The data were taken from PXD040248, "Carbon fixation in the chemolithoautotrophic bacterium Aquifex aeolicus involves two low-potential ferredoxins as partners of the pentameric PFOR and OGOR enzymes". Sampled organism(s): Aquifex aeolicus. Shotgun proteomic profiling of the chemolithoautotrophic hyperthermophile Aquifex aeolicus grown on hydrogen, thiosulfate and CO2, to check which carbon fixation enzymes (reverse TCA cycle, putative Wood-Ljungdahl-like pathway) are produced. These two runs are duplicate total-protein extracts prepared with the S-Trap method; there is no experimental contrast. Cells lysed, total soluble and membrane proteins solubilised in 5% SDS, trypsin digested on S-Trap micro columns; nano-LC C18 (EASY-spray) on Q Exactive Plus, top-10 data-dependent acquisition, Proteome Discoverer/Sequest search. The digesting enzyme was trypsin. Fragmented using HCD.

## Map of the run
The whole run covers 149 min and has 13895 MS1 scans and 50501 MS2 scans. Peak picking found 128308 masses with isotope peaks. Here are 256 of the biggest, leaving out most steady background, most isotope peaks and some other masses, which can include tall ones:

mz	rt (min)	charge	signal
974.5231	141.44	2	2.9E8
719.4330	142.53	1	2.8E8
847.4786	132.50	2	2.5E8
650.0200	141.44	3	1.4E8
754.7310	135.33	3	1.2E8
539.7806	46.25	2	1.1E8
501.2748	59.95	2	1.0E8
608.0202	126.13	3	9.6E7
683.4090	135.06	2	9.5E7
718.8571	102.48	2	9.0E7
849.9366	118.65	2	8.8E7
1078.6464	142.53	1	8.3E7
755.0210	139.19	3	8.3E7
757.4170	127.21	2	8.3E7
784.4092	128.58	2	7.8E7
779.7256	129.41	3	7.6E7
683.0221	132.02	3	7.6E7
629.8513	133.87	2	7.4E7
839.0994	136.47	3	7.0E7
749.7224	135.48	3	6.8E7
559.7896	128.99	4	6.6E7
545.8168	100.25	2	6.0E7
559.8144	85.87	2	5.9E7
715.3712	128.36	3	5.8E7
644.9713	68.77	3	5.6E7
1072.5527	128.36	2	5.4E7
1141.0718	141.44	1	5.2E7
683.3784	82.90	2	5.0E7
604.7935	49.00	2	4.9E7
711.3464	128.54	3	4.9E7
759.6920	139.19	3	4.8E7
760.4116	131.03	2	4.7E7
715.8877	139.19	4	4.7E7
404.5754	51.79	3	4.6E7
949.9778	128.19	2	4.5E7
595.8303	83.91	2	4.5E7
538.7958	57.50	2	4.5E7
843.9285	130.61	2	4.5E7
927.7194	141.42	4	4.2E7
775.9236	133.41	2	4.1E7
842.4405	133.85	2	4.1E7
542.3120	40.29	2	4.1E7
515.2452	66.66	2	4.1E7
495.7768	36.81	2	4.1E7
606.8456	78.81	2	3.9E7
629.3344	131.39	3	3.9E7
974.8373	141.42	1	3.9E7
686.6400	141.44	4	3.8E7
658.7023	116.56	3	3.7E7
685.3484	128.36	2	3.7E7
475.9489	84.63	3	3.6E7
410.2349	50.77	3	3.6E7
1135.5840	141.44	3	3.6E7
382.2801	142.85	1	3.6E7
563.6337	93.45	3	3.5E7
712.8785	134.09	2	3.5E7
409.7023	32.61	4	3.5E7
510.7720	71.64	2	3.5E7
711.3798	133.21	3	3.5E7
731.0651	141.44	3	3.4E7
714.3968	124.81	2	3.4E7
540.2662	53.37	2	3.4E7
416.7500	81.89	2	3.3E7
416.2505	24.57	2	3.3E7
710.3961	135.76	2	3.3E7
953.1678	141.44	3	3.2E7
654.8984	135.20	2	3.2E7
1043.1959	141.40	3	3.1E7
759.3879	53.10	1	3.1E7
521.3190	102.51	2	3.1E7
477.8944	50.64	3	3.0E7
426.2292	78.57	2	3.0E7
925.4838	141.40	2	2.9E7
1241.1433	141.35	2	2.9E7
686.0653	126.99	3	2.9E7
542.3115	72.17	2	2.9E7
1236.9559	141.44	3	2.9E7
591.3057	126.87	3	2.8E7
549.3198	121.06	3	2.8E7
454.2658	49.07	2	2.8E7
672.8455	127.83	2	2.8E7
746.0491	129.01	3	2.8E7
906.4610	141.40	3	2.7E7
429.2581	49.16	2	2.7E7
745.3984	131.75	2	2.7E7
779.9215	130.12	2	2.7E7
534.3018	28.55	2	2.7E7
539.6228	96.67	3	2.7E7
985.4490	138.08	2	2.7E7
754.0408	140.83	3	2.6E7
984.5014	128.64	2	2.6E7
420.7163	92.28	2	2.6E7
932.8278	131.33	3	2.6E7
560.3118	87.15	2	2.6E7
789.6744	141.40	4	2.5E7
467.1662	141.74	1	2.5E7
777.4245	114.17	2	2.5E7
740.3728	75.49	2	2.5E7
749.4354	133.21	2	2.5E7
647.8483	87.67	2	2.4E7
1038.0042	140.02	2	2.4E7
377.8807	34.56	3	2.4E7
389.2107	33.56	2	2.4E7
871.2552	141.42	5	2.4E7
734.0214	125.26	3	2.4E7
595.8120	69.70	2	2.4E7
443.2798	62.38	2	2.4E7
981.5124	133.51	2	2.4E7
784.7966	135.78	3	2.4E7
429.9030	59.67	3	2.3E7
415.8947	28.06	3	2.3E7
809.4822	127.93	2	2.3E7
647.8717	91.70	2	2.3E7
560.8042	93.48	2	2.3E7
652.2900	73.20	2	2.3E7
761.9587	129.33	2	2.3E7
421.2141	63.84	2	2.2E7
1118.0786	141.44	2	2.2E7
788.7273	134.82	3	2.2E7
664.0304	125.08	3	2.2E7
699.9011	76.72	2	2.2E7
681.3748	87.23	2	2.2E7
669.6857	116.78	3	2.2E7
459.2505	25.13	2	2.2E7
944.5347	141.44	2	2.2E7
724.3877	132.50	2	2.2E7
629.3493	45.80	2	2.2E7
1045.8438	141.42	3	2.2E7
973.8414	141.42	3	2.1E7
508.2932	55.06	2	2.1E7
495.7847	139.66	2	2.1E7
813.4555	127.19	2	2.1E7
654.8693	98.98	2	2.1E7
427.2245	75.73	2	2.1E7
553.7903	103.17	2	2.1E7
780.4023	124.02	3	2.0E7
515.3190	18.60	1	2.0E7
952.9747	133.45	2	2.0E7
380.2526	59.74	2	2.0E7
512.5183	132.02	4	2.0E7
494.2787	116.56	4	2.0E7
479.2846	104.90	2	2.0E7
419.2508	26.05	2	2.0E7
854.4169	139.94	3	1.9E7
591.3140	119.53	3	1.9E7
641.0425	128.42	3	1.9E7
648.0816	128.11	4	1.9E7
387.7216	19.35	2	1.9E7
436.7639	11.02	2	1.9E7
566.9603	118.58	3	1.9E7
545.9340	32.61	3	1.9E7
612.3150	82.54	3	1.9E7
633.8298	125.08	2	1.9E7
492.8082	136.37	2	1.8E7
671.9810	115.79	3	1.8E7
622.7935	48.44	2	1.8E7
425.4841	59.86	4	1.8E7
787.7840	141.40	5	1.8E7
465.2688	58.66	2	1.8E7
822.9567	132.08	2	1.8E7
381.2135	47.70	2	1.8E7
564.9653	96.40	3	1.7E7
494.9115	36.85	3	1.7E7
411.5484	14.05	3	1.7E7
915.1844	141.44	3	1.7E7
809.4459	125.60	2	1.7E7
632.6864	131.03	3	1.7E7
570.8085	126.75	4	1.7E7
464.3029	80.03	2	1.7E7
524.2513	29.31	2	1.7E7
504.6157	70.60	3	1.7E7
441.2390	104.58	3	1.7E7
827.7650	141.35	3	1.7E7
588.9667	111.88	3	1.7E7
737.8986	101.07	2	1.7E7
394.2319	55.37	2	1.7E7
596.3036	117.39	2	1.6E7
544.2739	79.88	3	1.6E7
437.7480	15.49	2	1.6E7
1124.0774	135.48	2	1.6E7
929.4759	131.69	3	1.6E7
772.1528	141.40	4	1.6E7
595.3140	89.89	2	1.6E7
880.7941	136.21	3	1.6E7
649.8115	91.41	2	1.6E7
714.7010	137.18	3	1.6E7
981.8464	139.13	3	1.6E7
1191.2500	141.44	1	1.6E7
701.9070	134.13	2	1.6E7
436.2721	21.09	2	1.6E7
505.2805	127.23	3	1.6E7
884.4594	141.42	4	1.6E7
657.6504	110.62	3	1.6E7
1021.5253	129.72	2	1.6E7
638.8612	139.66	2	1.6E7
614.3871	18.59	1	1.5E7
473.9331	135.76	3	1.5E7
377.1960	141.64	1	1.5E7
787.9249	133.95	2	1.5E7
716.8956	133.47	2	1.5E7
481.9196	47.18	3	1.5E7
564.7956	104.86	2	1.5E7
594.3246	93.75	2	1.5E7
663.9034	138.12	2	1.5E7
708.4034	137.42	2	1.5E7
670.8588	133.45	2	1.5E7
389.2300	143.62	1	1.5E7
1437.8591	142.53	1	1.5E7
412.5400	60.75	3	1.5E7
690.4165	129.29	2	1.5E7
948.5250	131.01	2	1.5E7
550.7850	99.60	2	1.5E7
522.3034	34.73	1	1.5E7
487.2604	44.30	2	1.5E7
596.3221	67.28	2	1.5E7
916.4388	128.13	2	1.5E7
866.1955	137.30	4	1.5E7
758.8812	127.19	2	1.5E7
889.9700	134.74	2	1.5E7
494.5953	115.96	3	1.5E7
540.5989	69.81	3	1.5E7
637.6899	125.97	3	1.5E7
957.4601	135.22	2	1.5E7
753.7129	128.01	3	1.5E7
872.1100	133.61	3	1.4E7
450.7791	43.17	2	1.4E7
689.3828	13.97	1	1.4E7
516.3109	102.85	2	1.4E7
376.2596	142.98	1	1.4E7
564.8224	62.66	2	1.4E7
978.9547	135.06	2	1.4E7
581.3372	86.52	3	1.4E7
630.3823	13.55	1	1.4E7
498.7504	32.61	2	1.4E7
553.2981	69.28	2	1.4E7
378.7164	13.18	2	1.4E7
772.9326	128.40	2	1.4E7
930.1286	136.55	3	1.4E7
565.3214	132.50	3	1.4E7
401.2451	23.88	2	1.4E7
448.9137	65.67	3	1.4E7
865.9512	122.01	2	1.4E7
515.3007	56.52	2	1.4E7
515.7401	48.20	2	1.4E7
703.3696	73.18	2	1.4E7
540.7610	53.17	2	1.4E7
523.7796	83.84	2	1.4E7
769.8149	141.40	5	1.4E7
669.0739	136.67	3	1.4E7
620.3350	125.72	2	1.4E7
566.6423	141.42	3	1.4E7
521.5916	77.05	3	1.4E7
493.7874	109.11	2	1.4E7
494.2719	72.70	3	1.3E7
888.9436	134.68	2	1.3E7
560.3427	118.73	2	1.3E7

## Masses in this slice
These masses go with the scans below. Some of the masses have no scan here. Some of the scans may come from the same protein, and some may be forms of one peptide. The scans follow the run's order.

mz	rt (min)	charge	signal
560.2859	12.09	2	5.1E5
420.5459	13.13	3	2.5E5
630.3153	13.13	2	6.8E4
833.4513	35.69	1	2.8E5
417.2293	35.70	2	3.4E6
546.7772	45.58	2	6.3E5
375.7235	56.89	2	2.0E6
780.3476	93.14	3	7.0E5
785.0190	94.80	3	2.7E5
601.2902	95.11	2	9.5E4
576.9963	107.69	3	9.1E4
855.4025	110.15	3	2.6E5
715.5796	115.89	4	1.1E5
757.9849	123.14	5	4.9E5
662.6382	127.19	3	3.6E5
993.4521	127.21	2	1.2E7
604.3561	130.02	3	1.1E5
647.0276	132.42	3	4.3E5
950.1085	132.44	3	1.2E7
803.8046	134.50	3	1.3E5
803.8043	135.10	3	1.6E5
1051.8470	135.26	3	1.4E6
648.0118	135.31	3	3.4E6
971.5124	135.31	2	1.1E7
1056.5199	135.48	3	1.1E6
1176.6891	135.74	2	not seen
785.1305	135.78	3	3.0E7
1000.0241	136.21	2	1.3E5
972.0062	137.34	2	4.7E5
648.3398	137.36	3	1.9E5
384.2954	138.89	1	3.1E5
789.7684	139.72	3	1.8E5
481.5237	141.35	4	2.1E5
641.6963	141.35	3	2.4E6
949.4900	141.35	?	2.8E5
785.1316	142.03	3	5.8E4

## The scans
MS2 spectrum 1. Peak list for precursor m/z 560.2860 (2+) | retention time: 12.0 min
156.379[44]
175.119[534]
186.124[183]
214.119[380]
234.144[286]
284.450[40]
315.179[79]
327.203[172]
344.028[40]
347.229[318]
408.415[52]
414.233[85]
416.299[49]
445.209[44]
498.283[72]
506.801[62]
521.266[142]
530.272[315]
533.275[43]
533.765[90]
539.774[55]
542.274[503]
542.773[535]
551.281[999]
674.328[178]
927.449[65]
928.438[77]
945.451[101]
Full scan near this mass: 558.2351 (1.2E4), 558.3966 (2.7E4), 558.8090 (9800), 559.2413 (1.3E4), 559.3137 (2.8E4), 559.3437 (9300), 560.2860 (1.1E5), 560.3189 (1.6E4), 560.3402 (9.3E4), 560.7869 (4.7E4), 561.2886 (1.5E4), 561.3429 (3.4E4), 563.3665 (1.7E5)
Fragment assignments: 175.119 y1, 315.179 b3, 542.274 b5-NH3, 551.281 parent-H2O(2+), 674.328 b6, 927.449 b8-H2O, 928.438 b8-NH3, 945.451 b8
Peptide: ASRPFDRDR
Probability: 50%
Other contenders: something unlisted (50%)

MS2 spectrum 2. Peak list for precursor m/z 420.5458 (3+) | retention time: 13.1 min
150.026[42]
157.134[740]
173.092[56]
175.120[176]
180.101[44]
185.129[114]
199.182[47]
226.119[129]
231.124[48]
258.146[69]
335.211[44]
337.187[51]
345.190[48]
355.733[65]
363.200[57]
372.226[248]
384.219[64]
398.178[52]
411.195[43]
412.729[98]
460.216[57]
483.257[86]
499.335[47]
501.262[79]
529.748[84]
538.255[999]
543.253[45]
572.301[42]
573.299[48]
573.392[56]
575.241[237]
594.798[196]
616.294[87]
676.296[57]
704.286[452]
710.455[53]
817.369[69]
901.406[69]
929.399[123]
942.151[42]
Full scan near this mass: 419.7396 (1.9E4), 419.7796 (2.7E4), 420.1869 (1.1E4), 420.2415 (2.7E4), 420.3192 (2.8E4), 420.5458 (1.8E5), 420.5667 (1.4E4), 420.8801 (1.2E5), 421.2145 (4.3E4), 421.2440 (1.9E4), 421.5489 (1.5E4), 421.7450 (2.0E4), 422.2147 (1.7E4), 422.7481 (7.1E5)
Fragment assignments: 157.134 a2, 185.129 b2, 226.119 internal PQ, 258.146 y2-NH3, 345.190 internal STR, 372.226 y3, 460.216 internal STRN(deam), 483.257 y4-H2O, 501.262 y4, 529.748 y9-NH3(2+), 538.255 y9(2+), 594.798 y10(2+), 616.294 y5
Peptide: ALSTRN(deam)DEPQK
Probability: 95%

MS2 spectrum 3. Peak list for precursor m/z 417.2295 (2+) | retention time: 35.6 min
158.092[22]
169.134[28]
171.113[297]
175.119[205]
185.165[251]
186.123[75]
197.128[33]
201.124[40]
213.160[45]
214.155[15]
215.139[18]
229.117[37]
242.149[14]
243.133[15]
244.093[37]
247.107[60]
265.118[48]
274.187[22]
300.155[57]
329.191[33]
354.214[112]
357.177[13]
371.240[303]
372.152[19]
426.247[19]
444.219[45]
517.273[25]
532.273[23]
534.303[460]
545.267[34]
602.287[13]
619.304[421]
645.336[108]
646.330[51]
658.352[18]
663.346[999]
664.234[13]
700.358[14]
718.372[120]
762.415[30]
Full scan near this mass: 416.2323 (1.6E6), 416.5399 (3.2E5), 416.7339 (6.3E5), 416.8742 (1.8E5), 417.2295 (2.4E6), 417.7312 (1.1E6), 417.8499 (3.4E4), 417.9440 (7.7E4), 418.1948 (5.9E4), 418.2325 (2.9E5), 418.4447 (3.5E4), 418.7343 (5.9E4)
Fragment assignments: 158.092 y1-NH3, 169.134 internal PV-CO, 171.113 b2, 175.119 y1, 197.128 internal PV, 201.124 internal VE-CO, 229.117 internal VE, 274.187 y2, 300.155 b3, 354.214 y3-NH3, 371.240 y3, 517.273 y4-NH3, 534.303 y4, 645.336 y5-H2O, 663.346 y5, 762.415 y6
Peptide: AVEYPVR
Probability: 99%

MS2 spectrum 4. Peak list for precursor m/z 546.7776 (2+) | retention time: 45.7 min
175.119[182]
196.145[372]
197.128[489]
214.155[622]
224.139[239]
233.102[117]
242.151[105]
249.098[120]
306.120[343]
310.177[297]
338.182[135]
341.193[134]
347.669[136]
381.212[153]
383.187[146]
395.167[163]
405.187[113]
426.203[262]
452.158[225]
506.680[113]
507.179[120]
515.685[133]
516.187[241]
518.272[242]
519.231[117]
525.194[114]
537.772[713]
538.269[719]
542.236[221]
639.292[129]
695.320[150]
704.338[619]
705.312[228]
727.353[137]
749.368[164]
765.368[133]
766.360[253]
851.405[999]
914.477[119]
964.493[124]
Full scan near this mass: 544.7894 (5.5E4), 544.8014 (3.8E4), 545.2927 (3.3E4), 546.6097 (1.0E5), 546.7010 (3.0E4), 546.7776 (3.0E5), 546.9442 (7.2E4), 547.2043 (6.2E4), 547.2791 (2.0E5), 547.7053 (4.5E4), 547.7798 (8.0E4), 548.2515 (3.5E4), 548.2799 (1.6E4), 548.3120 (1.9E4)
Fragment assignments: 214.155 a2, 224.139 b2-H2O, 242.151 b2, 310.177 y2, 347.669 b6-H2O(2+), 381.212 y3, 383.187 b7-H2O(2+), 395.167 internal GEHA, 426.203 y7(2+), 518.272 y4, 537.772 parent-H2O(2+), 538.269 parent-NH3(2+), 695.320 b6-NH3, 704.338 y6, 765.368 b7-H2O, 766.360 b7-NH3, 851.405 y7, 964.493 y8
Peptide: QLFGEHAYK
Probability: 99%

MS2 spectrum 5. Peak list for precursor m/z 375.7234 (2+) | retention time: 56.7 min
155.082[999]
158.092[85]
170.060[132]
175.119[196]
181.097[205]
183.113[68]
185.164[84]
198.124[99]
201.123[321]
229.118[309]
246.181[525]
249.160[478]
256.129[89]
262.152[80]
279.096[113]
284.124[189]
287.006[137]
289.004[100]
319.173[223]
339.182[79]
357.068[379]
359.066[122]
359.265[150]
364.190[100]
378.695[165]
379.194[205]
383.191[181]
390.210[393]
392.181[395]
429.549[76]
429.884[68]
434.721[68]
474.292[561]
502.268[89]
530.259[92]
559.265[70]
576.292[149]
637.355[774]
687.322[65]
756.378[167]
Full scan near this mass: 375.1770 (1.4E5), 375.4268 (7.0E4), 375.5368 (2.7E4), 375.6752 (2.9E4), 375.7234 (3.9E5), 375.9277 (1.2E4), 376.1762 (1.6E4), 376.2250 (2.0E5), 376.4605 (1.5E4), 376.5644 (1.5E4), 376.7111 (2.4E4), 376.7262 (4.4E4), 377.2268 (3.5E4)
Fragment assignments: no ion series assigned
Peptide: unidentified

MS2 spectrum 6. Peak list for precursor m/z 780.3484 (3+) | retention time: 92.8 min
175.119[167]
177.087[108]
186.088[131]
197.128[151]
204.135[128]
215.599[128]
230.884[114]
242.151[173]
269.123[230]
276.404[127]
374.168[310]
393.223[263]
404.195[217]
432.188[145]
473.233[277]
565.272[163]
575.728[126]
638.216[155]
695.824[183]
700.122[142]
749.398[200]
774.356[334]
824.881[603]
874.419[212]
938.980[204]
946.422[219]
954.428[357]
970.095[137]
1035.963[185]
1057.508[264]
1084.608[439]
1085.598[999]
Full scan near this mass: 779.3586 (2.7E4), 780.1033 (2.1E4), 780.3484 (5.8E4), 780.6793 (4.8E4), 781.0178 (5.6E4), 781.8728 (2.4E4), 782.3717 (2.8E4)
Fragment assignments: 175.119 y1, 242.151 internal AIG, 269.123 b3, 393.223 y3, 404.195 a4, 432.188 b4, 565.272 y5, 749.398 y7, 774.356 y15(2+), 824.881 y16(2+), 874.419 y17(2+), 954.428 y18(2+), 1035.963 y19(2+), 1057.508 y10
Peptide: GPNYC(cam)VTSAC(cam)ATGNHAIGDAFR
Probability: 90%

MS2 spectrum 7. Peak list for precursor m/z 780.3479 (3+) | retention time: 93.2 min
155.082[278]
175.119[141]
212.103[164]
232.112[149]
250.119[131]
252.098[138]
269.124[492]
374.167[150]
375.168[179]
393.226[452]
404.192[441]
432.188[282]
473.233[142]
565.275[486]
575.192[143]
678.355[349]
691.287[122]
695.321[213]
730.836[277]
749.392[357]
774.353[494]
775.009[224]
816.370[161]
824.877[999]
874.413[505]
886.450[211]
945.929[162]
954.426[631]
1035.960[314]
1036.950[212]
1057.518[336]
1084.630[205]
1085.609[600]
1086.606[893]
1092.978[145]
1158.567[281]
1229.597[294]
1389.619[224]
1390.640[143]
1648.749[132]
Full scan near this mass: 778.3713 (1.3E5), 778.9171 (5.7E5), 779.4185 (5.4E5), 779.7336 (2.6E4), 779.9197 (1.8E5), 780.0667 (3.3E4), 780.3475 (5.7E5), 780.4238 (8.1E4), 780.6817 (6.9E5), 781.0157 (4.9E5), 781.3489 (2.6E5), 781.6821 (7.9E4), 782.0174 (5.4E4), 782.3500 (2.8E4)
The same precursor as scan 6 and at about the same time. Recurring here: that scan's y5, y7, y10, y15(2+), y16(2+), y17(2+), y18(2+) and y19(2+).
Fragment assignments: 155.082 b2, 175.119 y1, 212.103 internal PN, 252.098 b3-NH3, 269.124 b3, 375.168 internal PNY, 393.226 y3, 404.192 a4, 432.188 b4, 565.275 y5, 575.192 b5-NH3, 678.355 y6, 691.287 b6, 695.321 y13(2+), 730.836 y14(2+), 749.392 y7, 774.353 y15(2+), 816.370 y16-NH3(2+), 824.877 y16(2+), 874.413 y17(2+), 886.450 y8, 954.426 y18(2+), 1035.960 y19(2+), 1057.518 y10, 1092.978 y20(2+), 1158.567 y11, 1229.597 y12, 1389.619 y13, 1648.749 y16
Peptide: GPNYC(cam)VTSAC(cam)ATGNHAIGDAFR
Probability: 99%

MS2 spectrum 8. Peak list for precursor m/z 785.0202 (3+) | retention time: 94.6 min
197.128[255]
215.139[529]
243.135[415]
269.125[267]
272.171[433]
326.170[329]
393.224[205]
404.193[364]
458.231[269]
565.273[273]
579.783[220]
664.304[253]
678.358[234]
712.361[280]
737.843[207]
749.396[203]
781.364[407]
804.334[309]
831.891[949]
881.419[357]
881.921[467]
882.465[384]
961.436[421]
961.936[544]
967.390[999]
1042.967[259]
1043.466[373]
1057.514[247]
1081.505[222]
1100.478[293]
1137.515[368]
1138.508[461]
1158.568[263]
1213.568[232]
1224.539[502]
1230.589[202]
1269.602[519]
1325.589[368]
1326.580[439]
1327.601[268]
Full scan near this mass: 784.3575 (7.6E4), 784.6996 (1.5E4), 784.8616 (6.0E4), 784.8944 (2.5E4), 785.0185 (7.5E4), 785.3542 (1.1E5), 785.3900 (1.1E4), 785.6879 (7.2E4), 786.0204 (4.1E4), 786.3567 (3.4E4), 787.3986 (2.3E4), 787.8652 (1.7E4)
Against scan 6, the neutral mass is about 14.02 Da heavier. Recurring here: that scan's b3, y3, y5, y7 and y10. Shifted by that mass, divided by the ion's charge: scan 6's y15(2+) to 781.364, y16(2+) to 831.891, y17(2+) to 881.419, y18(2+) to 961.436, y19(2+) to 1042.967.
Fragment assignments: 269.125 b3, 393.224 y3, 565.273 y5, 579.783 y11(2+), 678.358 y6, 737.843 y14(2+), 749.396 y7, 781.364 y15(2+), 831.891 y16(2+), 881.419 y17(2+), 881.921 y17(2+)+i, 961.436 y18(2+), 961.936 y18(2+)+i, 1042.967 y19(2+), 1043.466 y19(2+)+i, 1057.514 y10, 1158.568 y11
Peptide: GPNYC(cam)VTSAC(pam)ATGNHAIGDAFR
Probability: 70%
Other contenders: something unlisted (30%)

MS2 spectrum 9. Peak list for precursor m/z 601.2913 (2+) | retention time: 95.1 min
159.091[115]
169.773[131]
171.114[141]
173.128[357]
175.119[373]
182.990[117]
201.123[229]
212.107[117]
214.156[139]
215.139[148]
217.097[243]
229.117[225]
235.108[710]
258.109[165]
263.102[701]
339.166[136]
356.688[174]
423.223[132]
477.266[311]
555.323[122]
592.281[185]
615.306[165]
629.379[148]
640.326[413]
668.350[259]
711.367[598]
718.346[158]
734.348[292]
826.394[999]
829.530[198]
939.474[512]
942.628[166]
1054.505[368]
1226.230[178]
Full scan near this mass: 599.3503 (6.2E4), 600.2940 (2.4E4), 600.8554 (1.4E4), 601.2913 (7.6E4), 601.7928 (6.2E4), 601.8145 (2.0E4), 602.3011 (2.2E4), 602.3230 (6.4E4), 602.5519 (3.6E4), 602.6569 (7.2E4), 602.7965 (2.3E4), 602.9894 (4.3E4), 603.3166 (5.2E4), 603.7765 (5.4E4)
Fragment assignments: 201.123 y2-NH3, 229.117 internal DL, 235.108 a2, 263.102 b2, 477.266 y5, 592.281 parent-H2O(2+), 640.326 y6, 711.367 y7, 826.394 y8, 939.474 y9, 1054.505 y10
Peptide: FDLDAYTASAK
Probability: 99%

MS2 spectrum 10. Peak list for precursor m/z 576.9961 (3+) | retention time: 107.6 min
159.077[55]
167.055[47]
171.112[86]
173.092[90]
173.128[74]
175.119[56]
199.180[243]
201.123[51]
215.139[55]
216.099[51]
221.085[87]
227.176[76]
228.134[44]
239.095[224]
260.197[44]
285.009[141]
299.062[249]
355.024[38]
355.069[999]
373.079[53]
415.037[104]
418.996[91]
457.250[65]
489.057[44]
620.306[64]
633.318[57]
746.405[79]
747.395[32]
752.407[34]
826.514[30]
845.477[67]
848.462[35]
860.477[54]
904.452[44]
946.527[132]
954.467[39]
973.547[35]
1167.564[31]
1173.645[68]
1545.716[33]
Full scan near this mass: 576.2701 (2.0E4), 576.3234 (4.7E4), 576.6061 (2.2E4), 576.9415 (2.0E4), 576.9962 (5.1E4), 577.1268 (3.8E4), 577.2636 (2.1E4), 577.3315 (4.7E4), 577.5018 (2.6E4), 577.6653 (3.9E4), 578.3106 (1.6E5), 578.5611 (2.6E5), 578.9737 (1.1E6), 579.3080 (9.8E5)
Fragment assignments: 199.180 a2, 227.176 b2, 633.318 y5, 746.405 y6, 845.477 y7, 946.527 y8, 1173.645 y10
Peptide: LLETVNLTVLDDQKK
Probability: 90%

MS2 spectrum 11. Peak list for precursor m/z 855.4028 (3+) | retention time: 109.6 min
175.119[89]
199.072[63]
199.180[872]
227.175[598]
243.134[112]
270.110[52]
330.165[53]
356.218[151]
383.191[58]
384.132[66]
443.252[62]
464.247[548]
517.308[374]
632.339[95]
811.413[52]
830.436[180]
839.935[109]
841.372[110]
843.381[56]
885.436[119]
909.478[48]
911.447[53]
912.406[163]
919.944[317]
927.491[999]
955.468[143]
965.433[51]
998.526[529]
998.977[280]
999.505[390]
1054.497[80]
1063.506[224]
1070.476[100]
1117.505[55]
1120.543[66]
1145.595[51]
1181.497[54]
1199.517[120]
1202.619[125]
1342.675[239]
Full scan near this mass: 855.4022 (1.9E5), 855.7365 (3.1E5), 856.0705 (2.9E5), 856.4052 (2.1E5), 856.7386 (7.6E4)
Fragment assignments: no ion series assigned
Peptide: none found

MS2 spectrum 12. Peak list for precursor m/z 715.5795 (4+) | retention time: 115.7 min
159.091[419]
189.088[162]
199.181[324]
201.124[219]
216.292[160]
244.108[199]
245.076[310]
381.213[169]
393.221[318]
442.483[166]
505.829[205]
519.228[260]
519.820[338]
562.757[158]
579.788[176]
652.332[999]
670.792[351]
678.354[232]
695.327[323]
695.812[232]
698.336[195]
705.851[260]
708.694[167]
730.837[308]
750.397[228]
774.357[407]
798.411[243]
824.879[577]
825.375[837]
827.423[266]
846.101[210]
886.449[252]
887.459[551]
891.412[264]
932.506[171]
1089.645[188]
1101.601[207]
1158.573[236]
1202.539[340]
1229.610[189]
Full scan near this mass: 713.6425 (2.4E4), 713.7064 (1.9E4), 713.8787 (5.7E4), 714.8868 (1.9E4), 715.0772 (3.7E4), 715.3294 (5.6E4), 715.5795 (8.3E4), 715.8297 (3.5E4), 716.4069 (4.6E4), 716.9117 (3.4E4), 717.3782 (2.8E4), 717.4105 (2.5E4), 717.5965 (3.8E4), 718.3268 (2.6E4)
Fragment assignments: 159.091 W immonium, 244.108 b2, 393.221 y3, 579.788 y11(2+), 678.354 y6, 695.327 y13(2+), 730.837 y14(2+), 774.357 y15(2+), 824.879 y16(2+), 825.375 y16(2+)+i, 886.449 y8, 887.459 y8+i, 1158.573 y11, 1229.610 y12
Peptide: WGFKGPNYC(cam)VTSAC(cam)ATGNHAIGDAFR via the M+2 peak
Probability: 90%

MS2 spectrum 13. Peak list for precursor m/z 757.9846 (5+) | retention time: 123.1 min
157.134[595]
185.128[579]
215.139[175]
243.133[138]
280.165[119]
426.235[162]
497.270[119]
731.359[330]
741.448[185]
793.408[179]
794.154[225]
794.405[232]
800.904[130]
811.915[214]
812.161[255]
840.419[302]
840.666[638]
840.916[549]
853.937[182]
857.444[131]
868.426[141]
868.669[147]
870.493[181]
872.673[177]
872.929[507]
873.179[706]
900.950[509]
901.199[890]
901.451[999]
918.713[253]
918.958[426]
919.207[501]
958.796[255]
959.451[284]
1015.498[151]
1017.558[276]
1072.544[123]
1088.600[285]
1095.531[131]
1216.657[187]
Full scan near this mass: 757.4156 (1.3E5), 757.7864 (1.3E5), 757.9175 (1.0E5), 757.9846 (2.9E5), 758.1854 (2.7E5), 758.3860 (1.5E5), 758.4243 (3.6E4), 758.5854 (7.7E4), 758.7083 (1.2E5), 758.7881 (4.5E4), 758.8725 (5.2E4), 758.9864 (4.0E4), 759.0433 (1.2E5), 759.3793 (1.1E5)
Fragment assignments: 157.134 a2, 185.128 b2, 793.408 y7, 794.405 y7+i, 840.419 y23(3+), 853.937 y16(2+), 958.796 y26(3+)
Peptide: LALEDAGIKPEEVDYINAHGTSTPLNDKTETMAIK via the M+1 peak
Probability: 40%
Other contenders: LALEDAGIKPEEVDYIN(deam)AHGTSTPLNDKTETMAIK (15%); something unlisted (45%)

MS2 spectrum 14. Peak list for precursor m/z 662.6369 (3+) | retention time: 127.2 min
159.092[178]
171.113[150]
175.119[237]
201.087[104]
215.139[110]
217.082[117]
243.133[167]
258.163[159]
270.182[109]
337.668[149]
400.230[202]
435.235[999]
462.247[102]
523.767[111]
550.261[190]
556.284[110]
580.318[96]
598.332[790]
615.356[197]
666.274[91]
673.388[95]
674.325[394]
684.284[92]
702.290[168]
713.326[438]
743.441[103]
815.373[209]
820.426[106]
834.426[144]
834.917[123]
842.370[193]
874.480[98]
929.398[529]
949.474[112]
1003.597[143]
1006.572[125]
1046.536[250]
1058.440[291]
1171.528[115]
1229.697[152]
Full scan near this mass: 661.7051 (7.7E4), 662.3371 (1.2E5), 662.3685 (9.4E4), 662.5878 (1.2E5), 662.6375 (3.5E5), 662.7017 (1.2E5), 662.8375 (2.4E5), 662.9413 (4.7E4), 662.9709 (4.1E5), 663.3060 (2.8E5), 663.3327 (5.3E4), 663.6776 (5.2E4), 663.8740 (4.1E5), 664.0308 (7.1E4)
Fragment assignments: 171.113 internal GL, 175.119 y1, 201.087 b2, 215.139 internal LE-CO, 217.082 internal ES, 243.133 internal LE, 435.235 y3, 550.261 y4, 684.284 b7-H2O, 702.290 b7, 713.326 y5, 815.373 b8, 842.370 y6, 929.398 y7, 1058.440 y8, 1171.528 y9
Peptide: EALEDSGLLESEYDPYR
Probability: 99%

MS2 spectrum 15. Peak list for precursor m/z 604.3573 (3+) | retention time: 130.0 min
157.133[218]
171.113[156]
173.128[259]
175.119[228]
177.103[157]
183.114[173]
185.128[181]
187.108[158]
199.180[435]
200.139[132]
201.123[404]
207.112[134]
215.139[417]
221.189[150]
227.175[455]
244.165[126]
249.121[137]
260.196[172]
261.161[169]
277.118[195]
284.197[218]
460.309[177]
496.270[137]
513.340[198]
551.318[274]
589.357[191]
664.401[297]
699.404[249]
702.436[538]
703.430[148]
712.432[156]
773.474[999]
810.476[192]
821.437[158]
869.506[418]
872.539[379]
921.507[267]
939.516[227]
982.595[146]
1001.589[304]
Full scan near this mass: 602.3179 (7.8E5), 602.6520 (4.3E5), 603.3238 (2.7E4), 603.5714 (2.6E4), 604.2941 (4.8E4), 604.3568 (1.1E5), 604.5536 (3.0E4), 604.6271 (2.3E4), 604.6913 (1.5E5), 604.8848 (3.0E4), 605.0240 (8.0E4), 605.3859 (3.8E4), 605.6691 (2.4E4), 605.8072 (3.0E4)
Fragment assignments: 157.133 internal AL-CO, 171.113 internal VA, 173.128 internal LS-CO, 183.114 internal LS-H2O, 185.128 internal AL, 201.123 internal LS, 215.139 a2, 260.196 y2, 284.197 internal VAL, 460.309 y4, 551.318 b5-H2O, 589.357 y5, 664.401 b6-H2O, 702.436 y6, 773.474 y7, 810.476 b7, 872.539 y8, 921.507 b8-H2O, 939.516 b8, 1001.589 y9
Peptide: EIKPTLQEVALELSLK
Probability: 90%

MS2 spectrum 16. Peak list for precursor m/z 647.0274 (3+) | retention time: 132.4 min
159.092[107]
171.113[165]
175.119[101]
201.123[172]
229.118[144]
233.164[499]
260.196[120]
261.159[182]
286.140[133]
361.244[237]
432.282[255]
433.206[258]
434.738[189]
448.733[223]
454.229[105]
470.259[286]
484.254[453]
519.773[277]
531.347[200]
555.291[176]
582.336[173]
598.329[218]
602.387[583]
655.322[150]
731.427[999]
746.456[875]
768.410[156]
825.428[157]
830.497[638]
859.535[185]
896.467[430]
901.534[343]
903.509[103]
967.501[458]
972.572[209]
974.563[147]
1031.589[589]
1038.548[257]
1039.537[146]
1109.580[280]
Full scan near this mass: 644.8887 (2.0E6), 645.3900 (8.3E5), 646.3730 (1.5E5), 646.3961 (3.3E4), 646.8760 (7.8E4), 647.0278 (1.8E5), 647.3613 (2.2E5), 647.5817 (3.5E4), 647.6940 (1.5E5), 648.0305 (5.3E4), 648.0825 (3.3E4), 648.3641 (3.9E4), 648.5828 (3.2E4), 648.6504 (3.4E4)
Fragment assignments: 171.113 internal IG, 201.123 internal VE-CO, 229.118 internal VE, 260.196 y2, 361.244 y3, 432.282 y4, 448.733 b9(2+), 484.254 b10(2+), 519.773 b11(2+), 531.347 y5, 555.291 b12(2+), 602.387 y6, 655.322 b6, 731.427 y7, 768.410 b7, 825.428 b8, 830.497 y8, 896.467 b9, 901.534 y9, 903.509 b10-CH4SO, 967.501 b10, 972.572 y10, 1038.548 b11, 1109.580 b12
Peptide: SM(ox)IGHLLGAAAAVEAVATIK
Probability: 95%
Likely co-fragmented peptide: FLGDIPYIVVR (2+), giving 175.119 y1, 261.159 b2, 433.206 b4, 746.456 y6, 859.535 y7, 974.563 y8, 1031.589 y9

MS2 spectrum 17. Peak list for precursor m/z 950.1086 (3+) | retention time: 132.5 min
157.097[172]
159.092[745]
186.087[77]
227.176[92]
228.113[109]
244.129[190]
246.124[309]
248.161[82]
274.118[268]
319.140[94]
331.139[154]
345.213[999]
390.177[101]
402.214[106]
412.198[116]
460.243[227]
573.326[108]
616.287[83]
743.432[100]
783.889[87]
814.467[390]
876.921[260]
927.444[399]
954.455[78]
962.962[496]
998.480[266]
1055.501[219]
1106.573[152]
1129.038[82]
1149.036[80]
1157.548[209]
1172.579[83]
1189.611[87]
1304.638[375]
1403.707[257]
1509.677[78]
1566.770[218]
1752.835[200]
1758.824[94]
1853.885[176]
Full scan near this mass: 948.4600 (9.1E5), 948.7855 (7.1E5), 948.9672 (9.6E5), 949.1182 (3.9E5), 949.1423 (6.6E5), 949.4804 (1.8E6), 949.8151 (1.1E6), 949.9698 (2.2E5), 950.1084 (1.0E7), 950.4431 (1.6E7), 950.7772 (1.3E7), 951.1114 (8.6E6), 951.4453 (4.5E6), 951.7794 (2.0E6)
Fragment assignments: no ion series assigned
Peptide: unknown

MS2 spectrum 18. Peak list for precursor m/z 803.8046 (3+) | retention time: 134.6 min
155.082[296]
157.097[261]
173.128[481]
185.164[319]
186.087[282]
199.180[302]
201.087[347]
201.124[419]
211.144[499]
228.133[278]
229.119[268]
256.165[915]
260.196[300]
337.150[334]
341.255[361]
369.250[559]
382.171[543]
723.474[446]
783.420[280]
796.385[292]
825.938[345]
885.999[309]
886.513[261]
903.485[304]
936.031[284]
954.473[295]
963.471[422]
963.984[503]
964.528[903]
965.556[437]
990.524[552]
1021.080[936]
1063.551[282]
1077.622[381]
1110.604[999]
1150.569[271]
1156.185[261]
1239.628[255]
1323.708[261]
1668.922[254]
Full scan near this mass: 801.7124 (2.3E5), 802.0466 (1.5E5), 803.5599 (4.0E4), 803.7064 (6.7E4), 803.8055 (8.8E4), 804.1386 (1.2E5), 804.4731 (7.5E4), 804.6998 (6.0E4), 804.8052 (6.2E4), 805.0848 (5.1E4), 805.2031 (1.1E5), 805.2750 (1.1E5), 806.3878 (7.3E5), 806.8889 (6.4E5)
Fragment assignments: 157.097 b2, 228.133 internal GIG, 256.165 b3, 260.196 y2, 341.255 a4, 369.250 b4, 903.485 b18-NH3(2+), 936.031 y17(2+), 1021.080 y19(2+), 1077.622 y20(2+)
Peptide: VGVIIGTGIGGLKD(cam)IEDQTLILK
Probability: 15%
Other contenders: VGVIIGTGIGGLKDIED(cam)QTLILK (15%); VGVIIGTGIGGLKDIE(cam)DQTLILK (10%); something unlisted (60%)

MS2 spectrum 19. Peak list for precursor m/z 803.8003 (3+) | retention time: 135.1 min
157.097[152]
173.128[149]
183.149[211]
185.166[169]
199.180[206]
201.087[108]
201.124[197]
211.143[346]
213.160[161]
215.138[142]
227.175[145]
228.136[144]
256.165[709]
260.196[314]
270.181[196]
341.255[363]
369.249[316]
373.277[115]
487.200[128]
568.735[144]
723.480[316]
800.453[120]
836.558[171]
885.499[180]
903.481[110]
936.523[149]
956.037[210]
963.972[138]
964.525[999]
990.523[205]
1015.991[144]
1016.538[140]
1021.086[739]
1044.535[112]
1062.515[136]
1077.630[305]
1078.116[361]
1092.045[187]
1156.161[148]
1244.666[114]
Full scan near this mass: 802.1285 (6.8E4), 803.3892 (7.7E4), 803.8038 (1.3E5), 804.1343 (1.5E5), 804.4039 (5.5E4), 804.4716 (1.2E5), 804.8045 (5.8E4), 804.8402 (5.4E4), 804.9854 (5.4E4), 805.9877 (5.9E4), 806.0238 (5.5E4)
Fragment assignments: 157.097 b2, 185.166 internal VI-CO, 199.180 internal II-CO, 213.160 internal VI, 215.138 internal TL, 227.175 internal II, 228.136 internal GIG, 256.165 b3, 260.196 y2, 270.181 internal GVI, 341.255 a4, 369.249 b4, 373.277 y3, 800.453 y14(2+), 885.499 y16(2+), 903.481 b18-NH3(2+), 956.037 y18-NH3(2+), 964.525 y18(2+), 1021.086 y19(2+), 1077.630 y20(2+), 1244.666 y10
Peptide: VGVIIGTGIGGLKD(cam)IEDQTLILK
Probability: 15%
Other contenders: VGVIIGTGIGGLKDIED(cam)QTLILK (15%); VGVIIGTGIGGLKDIE(cam)DQTLILK (10%); something unlisted (60%)

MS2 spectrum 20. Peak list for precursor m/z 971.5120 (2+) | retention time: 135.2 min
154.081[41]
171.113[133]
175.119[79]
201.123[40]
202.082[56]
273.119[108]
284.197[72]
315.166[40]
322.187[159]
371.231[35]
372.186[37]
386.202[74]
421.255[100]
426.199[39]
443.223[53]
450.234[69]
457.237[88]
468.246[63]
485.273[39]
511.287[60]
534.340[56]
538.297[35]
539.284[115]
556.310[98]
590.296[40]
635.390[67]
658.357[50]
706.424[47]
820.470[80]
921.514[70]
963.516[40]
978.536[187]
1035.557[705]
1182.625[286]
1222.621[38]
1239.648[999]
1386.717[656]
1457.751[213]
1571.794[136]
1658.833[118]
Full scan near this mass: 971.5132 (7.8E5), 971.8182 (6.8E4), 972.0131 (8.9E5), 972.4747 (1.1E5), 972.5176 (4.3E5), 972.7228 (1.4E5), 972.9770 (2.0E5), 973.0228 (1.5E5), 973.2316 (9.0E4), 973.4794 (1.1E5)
Fragment assignments: 171.113 b2, 175.119 y1, 201.123 internal LS, 202.082 internal SN, 273.119 internal SNA, 284.197 b3, 315.166 internal LSN, 322.187 y2, 371.231 b4, 386.202 internal ALSN, 421.255 y3, 468.246 b5-NH3, 485.273 b5, 534.340 y4, 538.297 b6-H2O, 539.284 b6-NH3, 556.310 b6, 635.390 y5, 706.424 y6, 820.470 y7, 921.514 y8, 978.536 y9, 1035.557 y10, 1182.625 y11, 1222.621 y12-NH3, 1239.648 y12, 1386.717 y13, 1457.751 y14, 1571.794 y15, 1658.833 y16
Peptide: VALSNAFGFGGTNATLVFR
Probability: 99%

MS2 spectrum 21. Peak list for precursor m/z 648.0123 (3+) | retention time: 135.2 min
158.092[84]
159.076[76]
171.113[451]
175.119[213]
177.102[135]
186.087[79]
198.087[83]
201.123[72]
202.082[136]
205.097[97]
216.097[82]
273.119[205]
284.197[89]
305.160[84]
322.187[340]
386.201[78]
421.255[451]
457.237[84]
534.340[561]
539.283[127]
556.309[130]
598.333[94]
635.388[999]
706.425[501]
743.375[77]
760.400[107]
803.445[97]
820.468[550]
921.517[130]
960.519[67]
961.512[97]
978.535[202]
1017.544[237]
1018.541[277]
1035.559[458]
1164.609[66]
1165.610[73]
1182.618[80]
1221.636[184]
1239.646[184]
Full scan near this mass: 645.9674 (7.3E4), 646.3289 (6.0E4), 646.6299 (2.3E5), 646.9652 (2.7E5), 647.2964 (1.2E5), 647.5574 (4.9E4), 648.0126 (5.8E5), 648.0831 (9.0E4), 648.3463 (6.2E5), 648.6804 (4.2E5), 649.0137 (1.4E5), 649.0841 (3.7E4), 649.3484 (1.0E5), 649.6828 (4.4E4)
The same neutral mass as scan 20, at another charge and at about the same time. The peaks in common include that scan's y5, y6, y7, y8, y9, y10, y11 and y12.
Fragment assignments: 158.092 y1-NH3, 159.076 internal GT, 171.113 b2, 175.119 y1, 177.102 internal FG-CO, 186.087 internal NA, 198.087 internal TN-H2O, 201.123 internal LS, 202.082 internal SN, 205.097 internal FG, 216.097 internal TN, 273.119 internal SNA, 284.197 b3, 305.160 y2-NH3, 322.187 y2, 386.201 internal ALSN, 421.255 y3, 534.340 y4, 539.283 b6-NH3, 556.309 b6, 635.388 y5, 706.425 y6, 743.375 b8-NH3, 760.400 b8, 803.445 y7-NH3, 820.468 y7, 921.517 y8, 960.519 y9-H2O, 961.512 y9-NH3, 978.535 y9, 1017.544 y10-H2O, 1018.541 y10-NH3, 1035.559 y10, 1164.609 y11-H2O, 1165.610 y11-NH3, 1182.618 y11, 1221.636 y12-H2O, 1239.646 y12
Peptide: VALSNAFGFGGTNATLVFR
Probability: 99%

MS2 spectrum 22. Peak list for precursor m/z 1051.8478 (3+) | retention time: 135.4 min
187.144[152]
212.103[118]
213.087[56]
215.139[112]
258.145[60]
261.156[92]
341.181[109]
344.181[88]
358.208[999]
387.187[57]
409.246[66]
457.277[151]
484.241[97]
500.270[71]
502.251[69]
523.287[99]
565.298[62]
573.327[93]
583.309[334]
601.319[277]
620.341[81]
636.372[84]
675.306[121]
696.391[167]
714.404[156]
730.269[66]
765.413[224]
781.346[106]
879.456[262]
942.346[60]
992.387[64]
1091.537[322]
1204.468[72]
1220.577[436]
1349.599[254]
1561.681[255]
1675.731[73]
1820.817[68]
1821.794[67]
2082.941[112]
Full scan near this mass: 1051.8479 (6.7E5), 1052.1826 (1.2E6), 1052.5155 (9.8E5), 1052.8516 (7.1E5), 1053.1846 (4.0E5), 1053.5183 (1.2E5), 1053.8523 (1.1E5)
Fragment assignments: 187.144 a2, 212.103 internal NP, 213.087 internal PD, 215.139 b2, 258.145 internal TGV, 261.156 y2, 341.181 y3-NH3, 344.181 b3, 358.208 y3, 387.187 internal ETGV, 409.246 internal IPPT, 457.277 y4, 484.241 b5-H2O, 502.251 b5, 523.287 internal PPTIN, 573.327 a6, 583.309 b6-H2O, 601.319 b6, 620.341 y5, 636.372 internal PPTINL, 675.306 y11(2+), 696.391 b7-H2O, 714.404 b7, 730.269 internal PEC(cam)DLD, 781.346 y13(2+), 1220.577 y21(2+), 1349.599 y11, 1561.681 y13, 1675.731 y14
Peptide: TIETGVIPPTINLENPDPEC(cam)DLDYVPNK
Probability: 90%

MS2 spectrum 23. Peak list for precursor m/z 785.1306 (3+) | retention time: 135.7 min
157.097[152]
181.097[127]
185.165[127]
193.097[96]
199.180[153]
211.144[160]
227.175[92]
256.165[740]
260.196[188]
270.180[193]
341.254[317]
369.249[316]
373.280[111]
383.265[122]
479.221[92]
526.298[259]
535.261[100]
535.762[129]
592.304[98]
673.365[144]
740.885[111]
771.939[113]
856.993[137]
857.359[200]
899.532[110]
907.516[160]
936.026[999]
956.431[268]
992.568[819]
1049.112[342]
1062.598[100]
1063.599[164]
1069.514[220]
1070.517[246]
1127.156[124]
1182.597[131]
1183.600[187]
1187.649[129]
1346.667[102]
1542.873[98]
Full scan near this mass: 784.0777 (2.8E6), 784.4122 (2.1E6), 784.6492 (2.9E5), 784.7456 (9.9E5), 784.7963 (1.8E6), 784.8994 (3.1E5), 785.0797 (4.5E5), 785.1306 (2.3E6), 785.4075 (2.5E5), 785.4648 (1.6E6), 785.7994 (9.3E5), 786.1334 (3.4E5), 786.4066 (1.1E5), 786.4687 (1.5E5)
Fragment assignments: 157.097 b2, 199.180 internal II-CO, 227.175 internal II, 256.165 b3, 260.196 y2, 270.180 internal GVI, 341.254 a4, 369.249 b4, 373.280 y3, 383.265 internal GVII, 771.939 y14(2+), 856.993 y16(2+), 907.516 y17(2+), 936.026 y18(2+), 992.568 y19(2+), 1049.112 y20(2+), 1127.156 y22(2+), 1187.649 y10, 1542.873 y14
Peptide: VGVIIGTGIGGLKDIEDQTLILK via the M+1 peak
Probability: 99%

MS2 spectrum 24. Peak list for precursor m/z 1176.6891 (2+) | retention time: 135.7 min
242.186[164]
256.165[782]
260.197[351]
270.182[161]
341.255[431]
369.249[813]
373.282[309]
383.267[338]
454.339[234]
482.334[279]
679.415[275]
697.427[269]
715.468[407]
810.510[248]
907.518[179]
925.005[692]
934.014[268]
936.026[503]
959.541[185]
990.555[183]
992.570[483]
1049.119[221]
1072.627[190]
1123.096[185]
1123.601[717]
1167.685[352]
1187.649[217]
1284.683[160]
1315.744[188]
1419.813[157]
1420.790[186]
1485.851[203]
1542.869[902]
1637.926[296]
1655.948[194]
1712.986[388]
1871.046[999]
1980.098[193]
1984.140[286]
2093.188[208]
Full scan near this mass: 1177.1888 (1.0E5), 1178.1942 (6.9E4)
Fragment assignments: 242.186 y2-H2O, 256.165 b3, 260.197 y2, 270.182 internal GVI, 341.255 a4, 369.249 b4, 373.282 y3, 383.267 internal GVII, 454.339 a5, 482.334 b5, 679.415 b8-H2O, 697.427 b8, 715.468 y6, 810.510 b9, 907.518 y17(2+), 925.005 b19-H2O(2+), 934.014 b19(2+), 936.026 y18(2+), 959.541 y8, 990.555 b20(2+), 992.570 y19(2+), 1049.119 y20(2+), 1072.627 y9, 1167.685 parent-H2O(2+), 1187.649 y10, 1315.744 y11, 1485.851 y13, 1542.869 y14, 1637.926 b17, 1655.948 y15, 1712.986 y16, 1871.046 y18, 1980.098 b20, 1984.140 y19, 2093.188 b21
Peptide: VGVIIGTGIGGLKDIEDQTLILK
Probability: 99%

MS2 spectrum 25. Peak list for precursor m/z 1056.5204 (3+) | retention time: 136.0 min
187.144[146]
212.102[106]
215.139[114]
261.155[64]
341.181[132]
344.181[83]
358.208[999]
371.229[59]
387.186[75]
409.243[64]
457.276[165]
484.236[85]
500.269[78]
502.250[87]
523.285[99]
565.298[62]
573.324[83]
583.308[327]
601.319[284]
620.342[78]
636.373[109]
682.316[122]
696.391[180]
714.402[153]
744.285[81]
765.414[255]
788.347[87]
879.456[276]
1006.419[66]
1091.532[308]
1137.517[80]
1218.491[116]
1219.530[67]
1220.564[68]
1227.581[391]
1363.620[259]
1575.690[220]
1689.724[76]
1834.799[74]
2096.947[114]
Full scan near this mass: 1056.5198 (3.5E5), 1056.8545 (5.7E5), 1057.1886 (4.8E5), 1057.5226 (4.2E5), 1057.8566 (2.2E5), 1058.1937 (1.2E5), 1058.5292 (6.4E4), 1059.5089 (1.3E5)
Fragment assignments: 187.144 a2, 212.102 internal NP, 215.139 b2, 261.155 y2, 341.181 y3-NH3, 344.181 b3, 358.208 y3, 371.229 internal TGVI, 387.186 internal ETGV, 409.243 internal IPPT, 457.276 y4, 484.236 b5-H2O, 502.250 b5, 523.285 internal PPTIN, 573.324 a6, 583.308 b6-H2O, 601.319 b6, 620.342 y5, 636.373 internal PPTINL, 682.316 y11(2+), 696.391 b7-H2O, 714.402 b7, 744.285 internal PEC(pam)DLD, 788.347 y13(2+), 1137.517 y9, 1227.581 y21(2+), 1363.620 y11, 1575.690 y13, 1689.724 y14
Peptide: TIETGVIPPTINLENPDPEC(pam)DLDYVPNK
Probability: 35%
Other contenders: something unlisted (65%)

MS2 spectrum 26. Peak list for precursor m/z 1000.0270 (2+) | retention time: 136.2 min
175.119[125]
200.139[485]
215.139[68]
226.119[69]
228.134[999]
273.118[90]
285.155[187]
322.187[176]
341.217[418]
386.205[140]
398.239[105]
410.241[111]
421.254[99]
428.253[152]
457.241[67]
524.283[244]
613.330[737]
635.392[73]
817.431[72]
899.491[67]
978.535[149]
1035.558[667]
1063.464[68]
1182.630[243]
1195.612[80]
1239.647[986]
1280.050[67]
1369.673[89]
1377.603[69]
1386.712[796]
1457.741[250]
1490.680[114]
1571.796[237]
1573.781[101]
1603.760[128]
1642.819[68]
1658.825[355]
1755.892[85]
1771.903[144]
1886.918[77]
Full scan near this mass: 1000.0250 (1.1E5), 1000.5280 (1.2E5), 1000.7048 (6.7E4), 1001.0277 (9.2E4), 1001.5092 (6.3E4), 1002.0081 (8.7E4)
Compared with scan 21, the neutral mass is about 57.02 Da heavier. Recurring here: scan 21's y1, y2, y3, y5, y9, y10, y11 and y12. Moved by the same mass: that scan's b2 to 228.134, b3 to 341.217, b6 to 613.330.
Fragment assignments: 175.119 y1, 200.139 a2, 215.139 internal TL, 228.134 b2, 273.118 internal SNA, 322.187 y2, 341.217 b3, 386.205 internal ALSN, 410.241 b4-H2O, 421.254 y3, 428.253 b4, 524.283 b5-H2O, 613.330 b6, 635.392 y5, 978.535 y9, 1035.558 y10, 1182.630 y11, 1239.647 y12, 1386.712 y13, 1457.741 y14, 1571.796 y15, 1658.825 y16, 1771.903 y17
Peptide: (cam)-VALSNAFGFGGTNATLVFR
Probability: 75%
Other contenders: something unlisted (25%)

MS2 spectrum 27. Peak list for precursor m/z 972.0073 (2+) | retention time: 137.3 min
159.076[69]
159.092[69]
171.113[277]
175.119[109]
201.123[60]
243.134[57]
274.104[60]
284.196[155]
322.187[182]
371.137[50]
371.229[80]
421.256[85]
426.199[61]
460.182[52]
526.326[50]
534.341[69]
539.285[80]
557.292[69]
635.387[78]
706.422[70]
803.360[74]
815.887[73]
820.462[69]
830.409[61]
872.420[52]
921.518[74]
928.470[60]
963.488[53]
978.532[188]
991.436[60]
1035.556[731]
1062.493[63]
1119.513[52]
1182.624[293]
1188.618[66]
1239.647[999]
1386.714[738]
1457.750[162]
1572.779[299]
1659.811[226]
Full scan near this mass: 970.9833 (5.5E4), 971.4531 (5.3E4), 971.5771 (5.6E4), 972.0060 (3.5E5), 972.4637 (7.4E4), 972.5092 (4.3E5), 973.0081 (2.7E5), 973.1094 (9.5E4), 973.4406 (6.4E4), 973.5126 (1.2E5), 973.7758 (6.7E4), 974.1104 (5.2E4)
Relative to scan 21, the neutral mass is about 0.98 Da heavier. Recurring here: that scan's y5, y6, y7, y8, y9, y10, y11 and y12. Shifted by that mass: scan 21's b6 to 557.292.
Fragment assignments: 159.076 internal GT, 171.113 b2, 175.119 y1, 201.123 internal LS, 274.104 internal SN(deam)A, 284.196 b3, 322.187 y2, 371.229 b4, 421.256 y3, 534.341 y4, 539.285 b6-H2O, 557.292 b6, 635.387 y5, 706.422 y6, 820.462 y7, 830.409 y16(2+), 921.518 y8, 963.488 parent-NH3(2+), 978.532 y9, 1035.556 y10, 1182.624 y11, 1239.647 y12, 1386.714 y13, 1457.750 y14, 1572.779 y15, 1659.811 y16
Peptide: VALSN(deam)AFGFGGTNATLVFR
Probability: 99%

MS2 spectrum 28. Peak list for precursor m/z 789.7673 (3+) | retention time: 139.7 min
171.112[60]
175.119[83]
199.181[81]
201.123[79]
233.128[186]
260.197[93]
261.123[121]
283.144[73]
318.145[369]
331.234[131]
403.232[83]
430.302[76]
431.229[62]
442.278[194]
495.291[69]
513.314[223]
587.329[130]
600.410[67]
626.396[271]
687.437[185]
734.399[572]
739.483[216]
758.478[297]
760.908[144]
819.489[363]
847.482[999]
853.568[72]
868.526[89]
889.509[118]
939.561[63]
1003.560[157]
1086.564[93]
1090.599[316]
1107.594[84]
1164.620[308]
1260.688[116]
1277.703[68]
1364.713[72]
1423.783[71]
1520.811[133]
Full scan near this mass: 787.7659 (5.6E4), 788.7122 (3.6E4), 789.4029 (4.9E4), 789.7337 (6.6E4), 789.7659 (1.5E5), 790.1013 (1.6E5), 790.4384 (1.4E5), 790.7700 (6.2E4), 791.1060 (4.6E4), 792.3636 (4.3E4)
Fragment assignments: 171.112 internal GI, 201.123 internal IS, 233.128 internal PY-CO, 260.197 y2, 261.123 internal PY, 318.145 internal PYG, 331.234 y3, 430.302 y4, 431.229 internal VSPF, 587.329 b5, 600.410 y6, 687.437 y7, 734.399 b6, 758.478 y8, 760.908 y15(2+), 819.489 a7, 847.482 b7, 889.509 y9, 1003.560 y10, 1090.599 y11, 1107.594 b9, 1164.620 b10, 1260.688 y13, 1277.703 b11, 1520.811 y15
Peptide: RVSPFFIPYGISNMASGLVAIK
Probability: 99%

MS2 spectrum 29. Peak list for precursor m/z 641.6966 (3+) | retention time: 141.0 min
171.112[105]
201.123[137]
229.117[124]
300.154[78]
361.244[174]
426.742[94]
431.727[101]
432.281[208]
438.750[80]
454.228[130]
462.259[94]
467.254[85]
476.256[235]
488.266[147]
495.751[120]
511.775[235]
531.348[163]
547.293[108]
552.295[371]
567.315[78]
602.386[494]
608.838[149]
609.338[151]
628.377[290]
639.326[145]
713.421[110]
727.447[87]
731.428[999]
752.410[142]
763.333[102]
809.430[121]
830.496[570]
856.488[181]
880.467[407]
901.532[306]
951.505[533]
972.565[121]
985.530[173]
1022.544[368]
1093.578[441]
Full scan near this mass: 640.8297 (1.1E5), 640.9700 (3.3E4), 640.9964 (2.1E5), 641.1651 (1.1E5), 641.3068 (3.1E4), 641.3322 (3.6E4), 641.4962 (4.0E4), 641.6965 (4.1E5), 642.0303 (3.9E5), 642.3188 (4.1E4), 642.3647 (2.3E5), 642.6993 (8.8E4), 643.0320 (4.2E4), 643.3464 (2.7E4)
Compared with scan 16, the neutral mass is about 15.99 Da lighter. The peaks in common include scan 16's y3, y4, y5, y6, y7, y8, y9 and y10. Moved by the same mass: that scan's b6 to 639.326, b7 to 752.410, b8 to 809.430, b9 to 880.467, b10 to 951.505.
Fragment assignments: 171.112 internal IG, 201.123 internal VE-CO, 229.117 internal VE, 300.154 internal AVE, 361.244 y3, 432.281 y4, 467.254 b10-H2O(2+), 476.256 b10(2+), 511.775 b11(2+), 531.348 y5, 547.293 b12(2+), 602.386 y6, 639.326 b6, 713.421 y7-H2O, 731.428 y7, 752.410 b7, 809.430 b8, 830.496 y8, 880.467 b9, 901.532 y9, 951.505 b10, 972.565 y10, 1022.544 b11, 1093.578 b12
Peptide: SMIGHLLGAAAAVEAVATIK
Probability: 98%

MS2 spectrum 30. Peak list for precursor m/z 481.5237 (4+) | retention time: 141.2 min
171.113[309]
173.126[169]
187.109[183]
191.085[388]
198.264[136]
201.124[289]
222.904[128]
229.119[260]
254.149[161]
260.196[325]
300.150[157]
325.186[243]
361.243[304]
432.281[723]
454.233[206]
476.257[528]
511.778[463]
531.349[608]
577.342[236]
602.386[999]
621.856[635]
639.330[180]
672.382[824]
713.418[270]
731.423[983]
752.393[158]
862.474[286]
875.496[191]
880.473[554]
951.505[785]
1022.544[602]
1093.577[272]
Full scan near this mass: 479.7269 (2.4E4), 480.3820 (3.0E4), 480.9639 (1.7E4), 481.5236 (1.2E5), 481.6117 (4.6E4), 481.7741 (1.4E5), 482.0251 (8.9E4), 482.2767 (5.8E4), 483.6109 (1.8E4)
Same neutral mass as scan 29, at another charge and at about the same time. Shared peaks include that scan's b11, b11(2+), b12, y3, y4, y5, y6 and y7.
Fragment assignments: 171.113 internal IG, 191.085 a2, 201.124 internal VE-CO, 229.119 internal VE, 260.196 y2, 361.243 y3, 432.281 y4, 476.257 b10(2+), 511.778 b11(2+), 531.349 y5, 602.386 y6, 639.330 b6, 713.418 y7-H2O, 731.423 y7, 880.473 b9, 951.505 b10, 1022.544 b11, 1093.577 b12
Peptide: SMIGHLLGAAAAVEAVATIK
Probability: 99%

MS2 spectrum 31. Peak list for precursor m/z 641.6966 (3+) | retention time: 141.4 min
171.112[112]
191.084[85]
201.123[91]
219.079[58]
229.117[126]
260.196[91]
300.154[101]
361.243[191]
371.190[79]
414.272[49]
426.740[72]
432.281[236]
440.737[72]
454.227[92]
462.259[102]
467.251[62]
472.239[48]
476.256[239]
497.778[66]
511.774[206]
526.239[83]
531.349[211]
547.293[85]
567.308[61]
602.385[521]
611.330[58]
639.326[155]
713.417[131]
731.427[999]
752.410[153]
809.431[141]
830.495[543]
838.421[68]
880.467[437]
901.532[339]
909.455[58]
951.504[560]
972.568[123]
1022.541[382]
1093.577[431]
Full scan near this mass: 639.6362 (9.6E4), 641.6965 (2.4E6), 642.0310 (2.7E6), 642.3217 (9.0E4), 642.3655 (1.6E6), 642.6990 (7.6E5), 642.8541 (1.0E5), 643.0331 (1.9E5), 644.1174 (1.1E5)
Same precursor as scan 29 and at about the same time. Shared peaks include scan 29's y3, y4, y5, y6, y7, y8, y9 and y10.
Fragment assignments: 171.112 internal IG, 191.084 a2, 201.123 internal VE-CO, 219.079 b2, 229.117 internal VE, 260.196 y2, 300.154 internal AVE, 361.243 y3, 371.190 internal AAVE, 414.272 y4-H2O, 432.281 y4, 440.737 b9(2+), 467.251 b10-H2O(2+), 476.256 b10(2+), 511.774 b11(2+), 526.239 b5, 531.349 y5, 547.293 b12(2+), 602.385 y6, 611.330 a6, 639.326 b6, 713.417 y7-H2O, 731.427 y7, 752.410 b7, 809.431 b8, 830.495 y8, 880.467 b9, 901.532 y9, 951.504 b10, 972.568 y10, 1022.541 b11, 1093.577 b12
Peptide: SMIGHLLGAAAAVEAVATIK
Probability: 99%

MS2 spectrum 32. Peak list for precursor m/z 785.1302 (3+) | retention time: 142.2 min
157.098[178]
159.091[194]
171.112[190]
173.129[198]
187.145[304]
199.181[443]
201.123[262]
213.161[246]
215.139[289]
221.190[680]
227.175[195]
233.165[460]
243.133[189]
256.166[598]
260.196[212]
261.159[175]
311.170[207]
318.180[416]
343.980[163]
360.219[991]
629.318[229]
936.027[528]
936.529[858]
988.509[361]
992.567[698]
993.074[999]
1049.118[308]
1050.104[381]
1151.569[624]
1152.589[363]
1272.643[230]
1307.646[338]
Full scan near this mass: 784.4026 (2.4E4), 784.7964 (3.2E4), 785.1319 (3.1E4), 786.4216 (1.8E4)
Fragment assignments: 157.098 b2, 187.145 y3(2+), 256.166 b3, 260.196 y2, 936.027 y18(2+), 936.529 y18(2+)+i, 992.567 y19(2+), 993.074 y19(2+)+i, 1049.118 y20(2+)
Peptide: VGVIIGTGIGGLKDIEDQTLILK via the M+1 peak
Probability: 90%

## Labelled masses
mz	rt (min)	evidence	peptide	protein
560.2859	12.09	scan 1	ASRPFDRDR (only a guess)	fabF, if the peptide is right
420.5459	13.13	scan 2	ALSTRN(deam)DEPQK	fabF
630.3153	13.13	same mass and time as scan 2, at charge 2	ALSTRN(deam)DEPQK	fabF
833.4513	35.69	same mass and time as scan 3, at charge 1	AVEYPVR	fabF
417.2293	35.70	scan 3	AVEYPVR	fabF
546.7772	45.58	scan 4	QLFGEHAYK	fabF
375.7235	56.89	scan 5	unlabelled	-
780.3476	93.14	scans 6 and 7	GPNYC(cam)VTSAC(cam)ATGNHAIGDAFR	fabF
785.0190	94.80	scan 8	GPNYC(cam)VTSAC(pam)ATGNHAIGDAFR (uncertain)	fabF, if the peptide is right
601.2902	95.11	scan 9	FDLDAYTASAK	IclR family transcriptional regulator (O67479)
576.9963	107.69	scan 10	LLETVNLTVLDDQKK	IclR family transcriptional regulator (O67479)
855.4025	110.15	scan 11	unlabelled	-
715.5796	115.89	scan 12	WGFKGPNYC(cam)VTSAC(cam)ATGNHAIGDAFR via the M+2 peak	fabF
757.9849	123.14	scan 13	LALEDAGIKPEEVDYINAHGTSTPLNDKTETMAIK via the M+1 peak (only a guess)	fabF, if the peptide is right
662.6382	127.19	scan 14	EALEDSGLLESEYDPYR	fabF
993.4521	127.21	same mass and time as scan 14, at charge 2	EALEDSGLLESEYDPYR	fabF
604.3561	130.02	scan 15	EIKPTLQEVALELSLK	IclR family transcriptional regulator (O67479)
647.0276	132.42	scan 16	SM(ox)IGHLLGAAAAVEAVATIK	fabF
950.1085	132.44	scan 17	unlabelled	-
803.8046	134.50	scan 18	VGVIIGTGIGGLKD(cam)IEDQTLILK (only a guess)	fabF, if the peptide is right
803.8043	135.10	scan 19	VGVIIGTGIGGLKD(cam)IEDQTLILK (only a guess)	fabF, if the peptide is right
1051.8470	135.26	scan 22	TIETGVIPPTINLENPDPEC(cam)DLDYVPNK	fabF
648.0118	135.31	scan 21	VALSNAFGFGGTNATLVFR	fabF
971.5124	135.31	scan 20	VALSNAFGFGGTNATLVFR	fabF
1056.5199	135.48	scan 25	TIETGVIPPTINLENPDPEC(pam)DLDYVPNK (only a guess)	fabF, if the peptide is right
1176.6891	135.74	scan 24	VGVIIGTGIGGLKDIEDQTLILK	fabF
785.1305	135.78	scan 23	VGVIIGTGIGGLKDIEDQTLILK via the M+1 peak	fabF
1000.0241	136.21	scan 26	(cam)-VALSNAFGFGGTNATLVFR (uncertain)	fabF, if the peptide is right
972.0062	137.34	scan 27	VALSN(deam)AFGFGGTNATLVFR	fabF
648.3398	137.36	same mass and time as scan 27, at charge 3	VALSN(deam)AFGFGGTNATLVFR	fabF
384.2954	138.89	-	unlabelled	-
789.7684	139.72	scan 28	RVSPFFIPYGISNMASGLVAIK	fabF
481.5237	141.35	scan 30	SMIGHLLGAAAAVEAVATIK	fabF
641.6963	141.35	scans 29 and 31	SMIGHLLGAAAAVEAVATIK	fabF
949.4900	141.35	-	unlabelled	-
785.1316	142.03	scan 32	VGVIIGTGIGGLKDIEDQTLILK via the M+1 peak	fabF

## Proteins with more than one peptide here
- Scans 2, 3, 4, 6, 7, 12, 14, 16, 20, 21, 22, 23, 24, 27, 28, 29, 30, 31 and 32: 11 peptides of 3-oxoacyl-[acyl-carrier-protein] synthase 2 (fabF, O67612). These scans cover residues 85-124, 130-177, 209-219, 322-330 and 338-411 of its 415 residues. Scans 1, 8, 13, 18, 19, 25 and 26 may belong here too.
- Scans 9, 10 and 15: 3 peptides of IclR family transcriptional regulator (aq_1510, O67479). These scans cover residues 92-106, 130-140 and 199-214 of its 219 residues.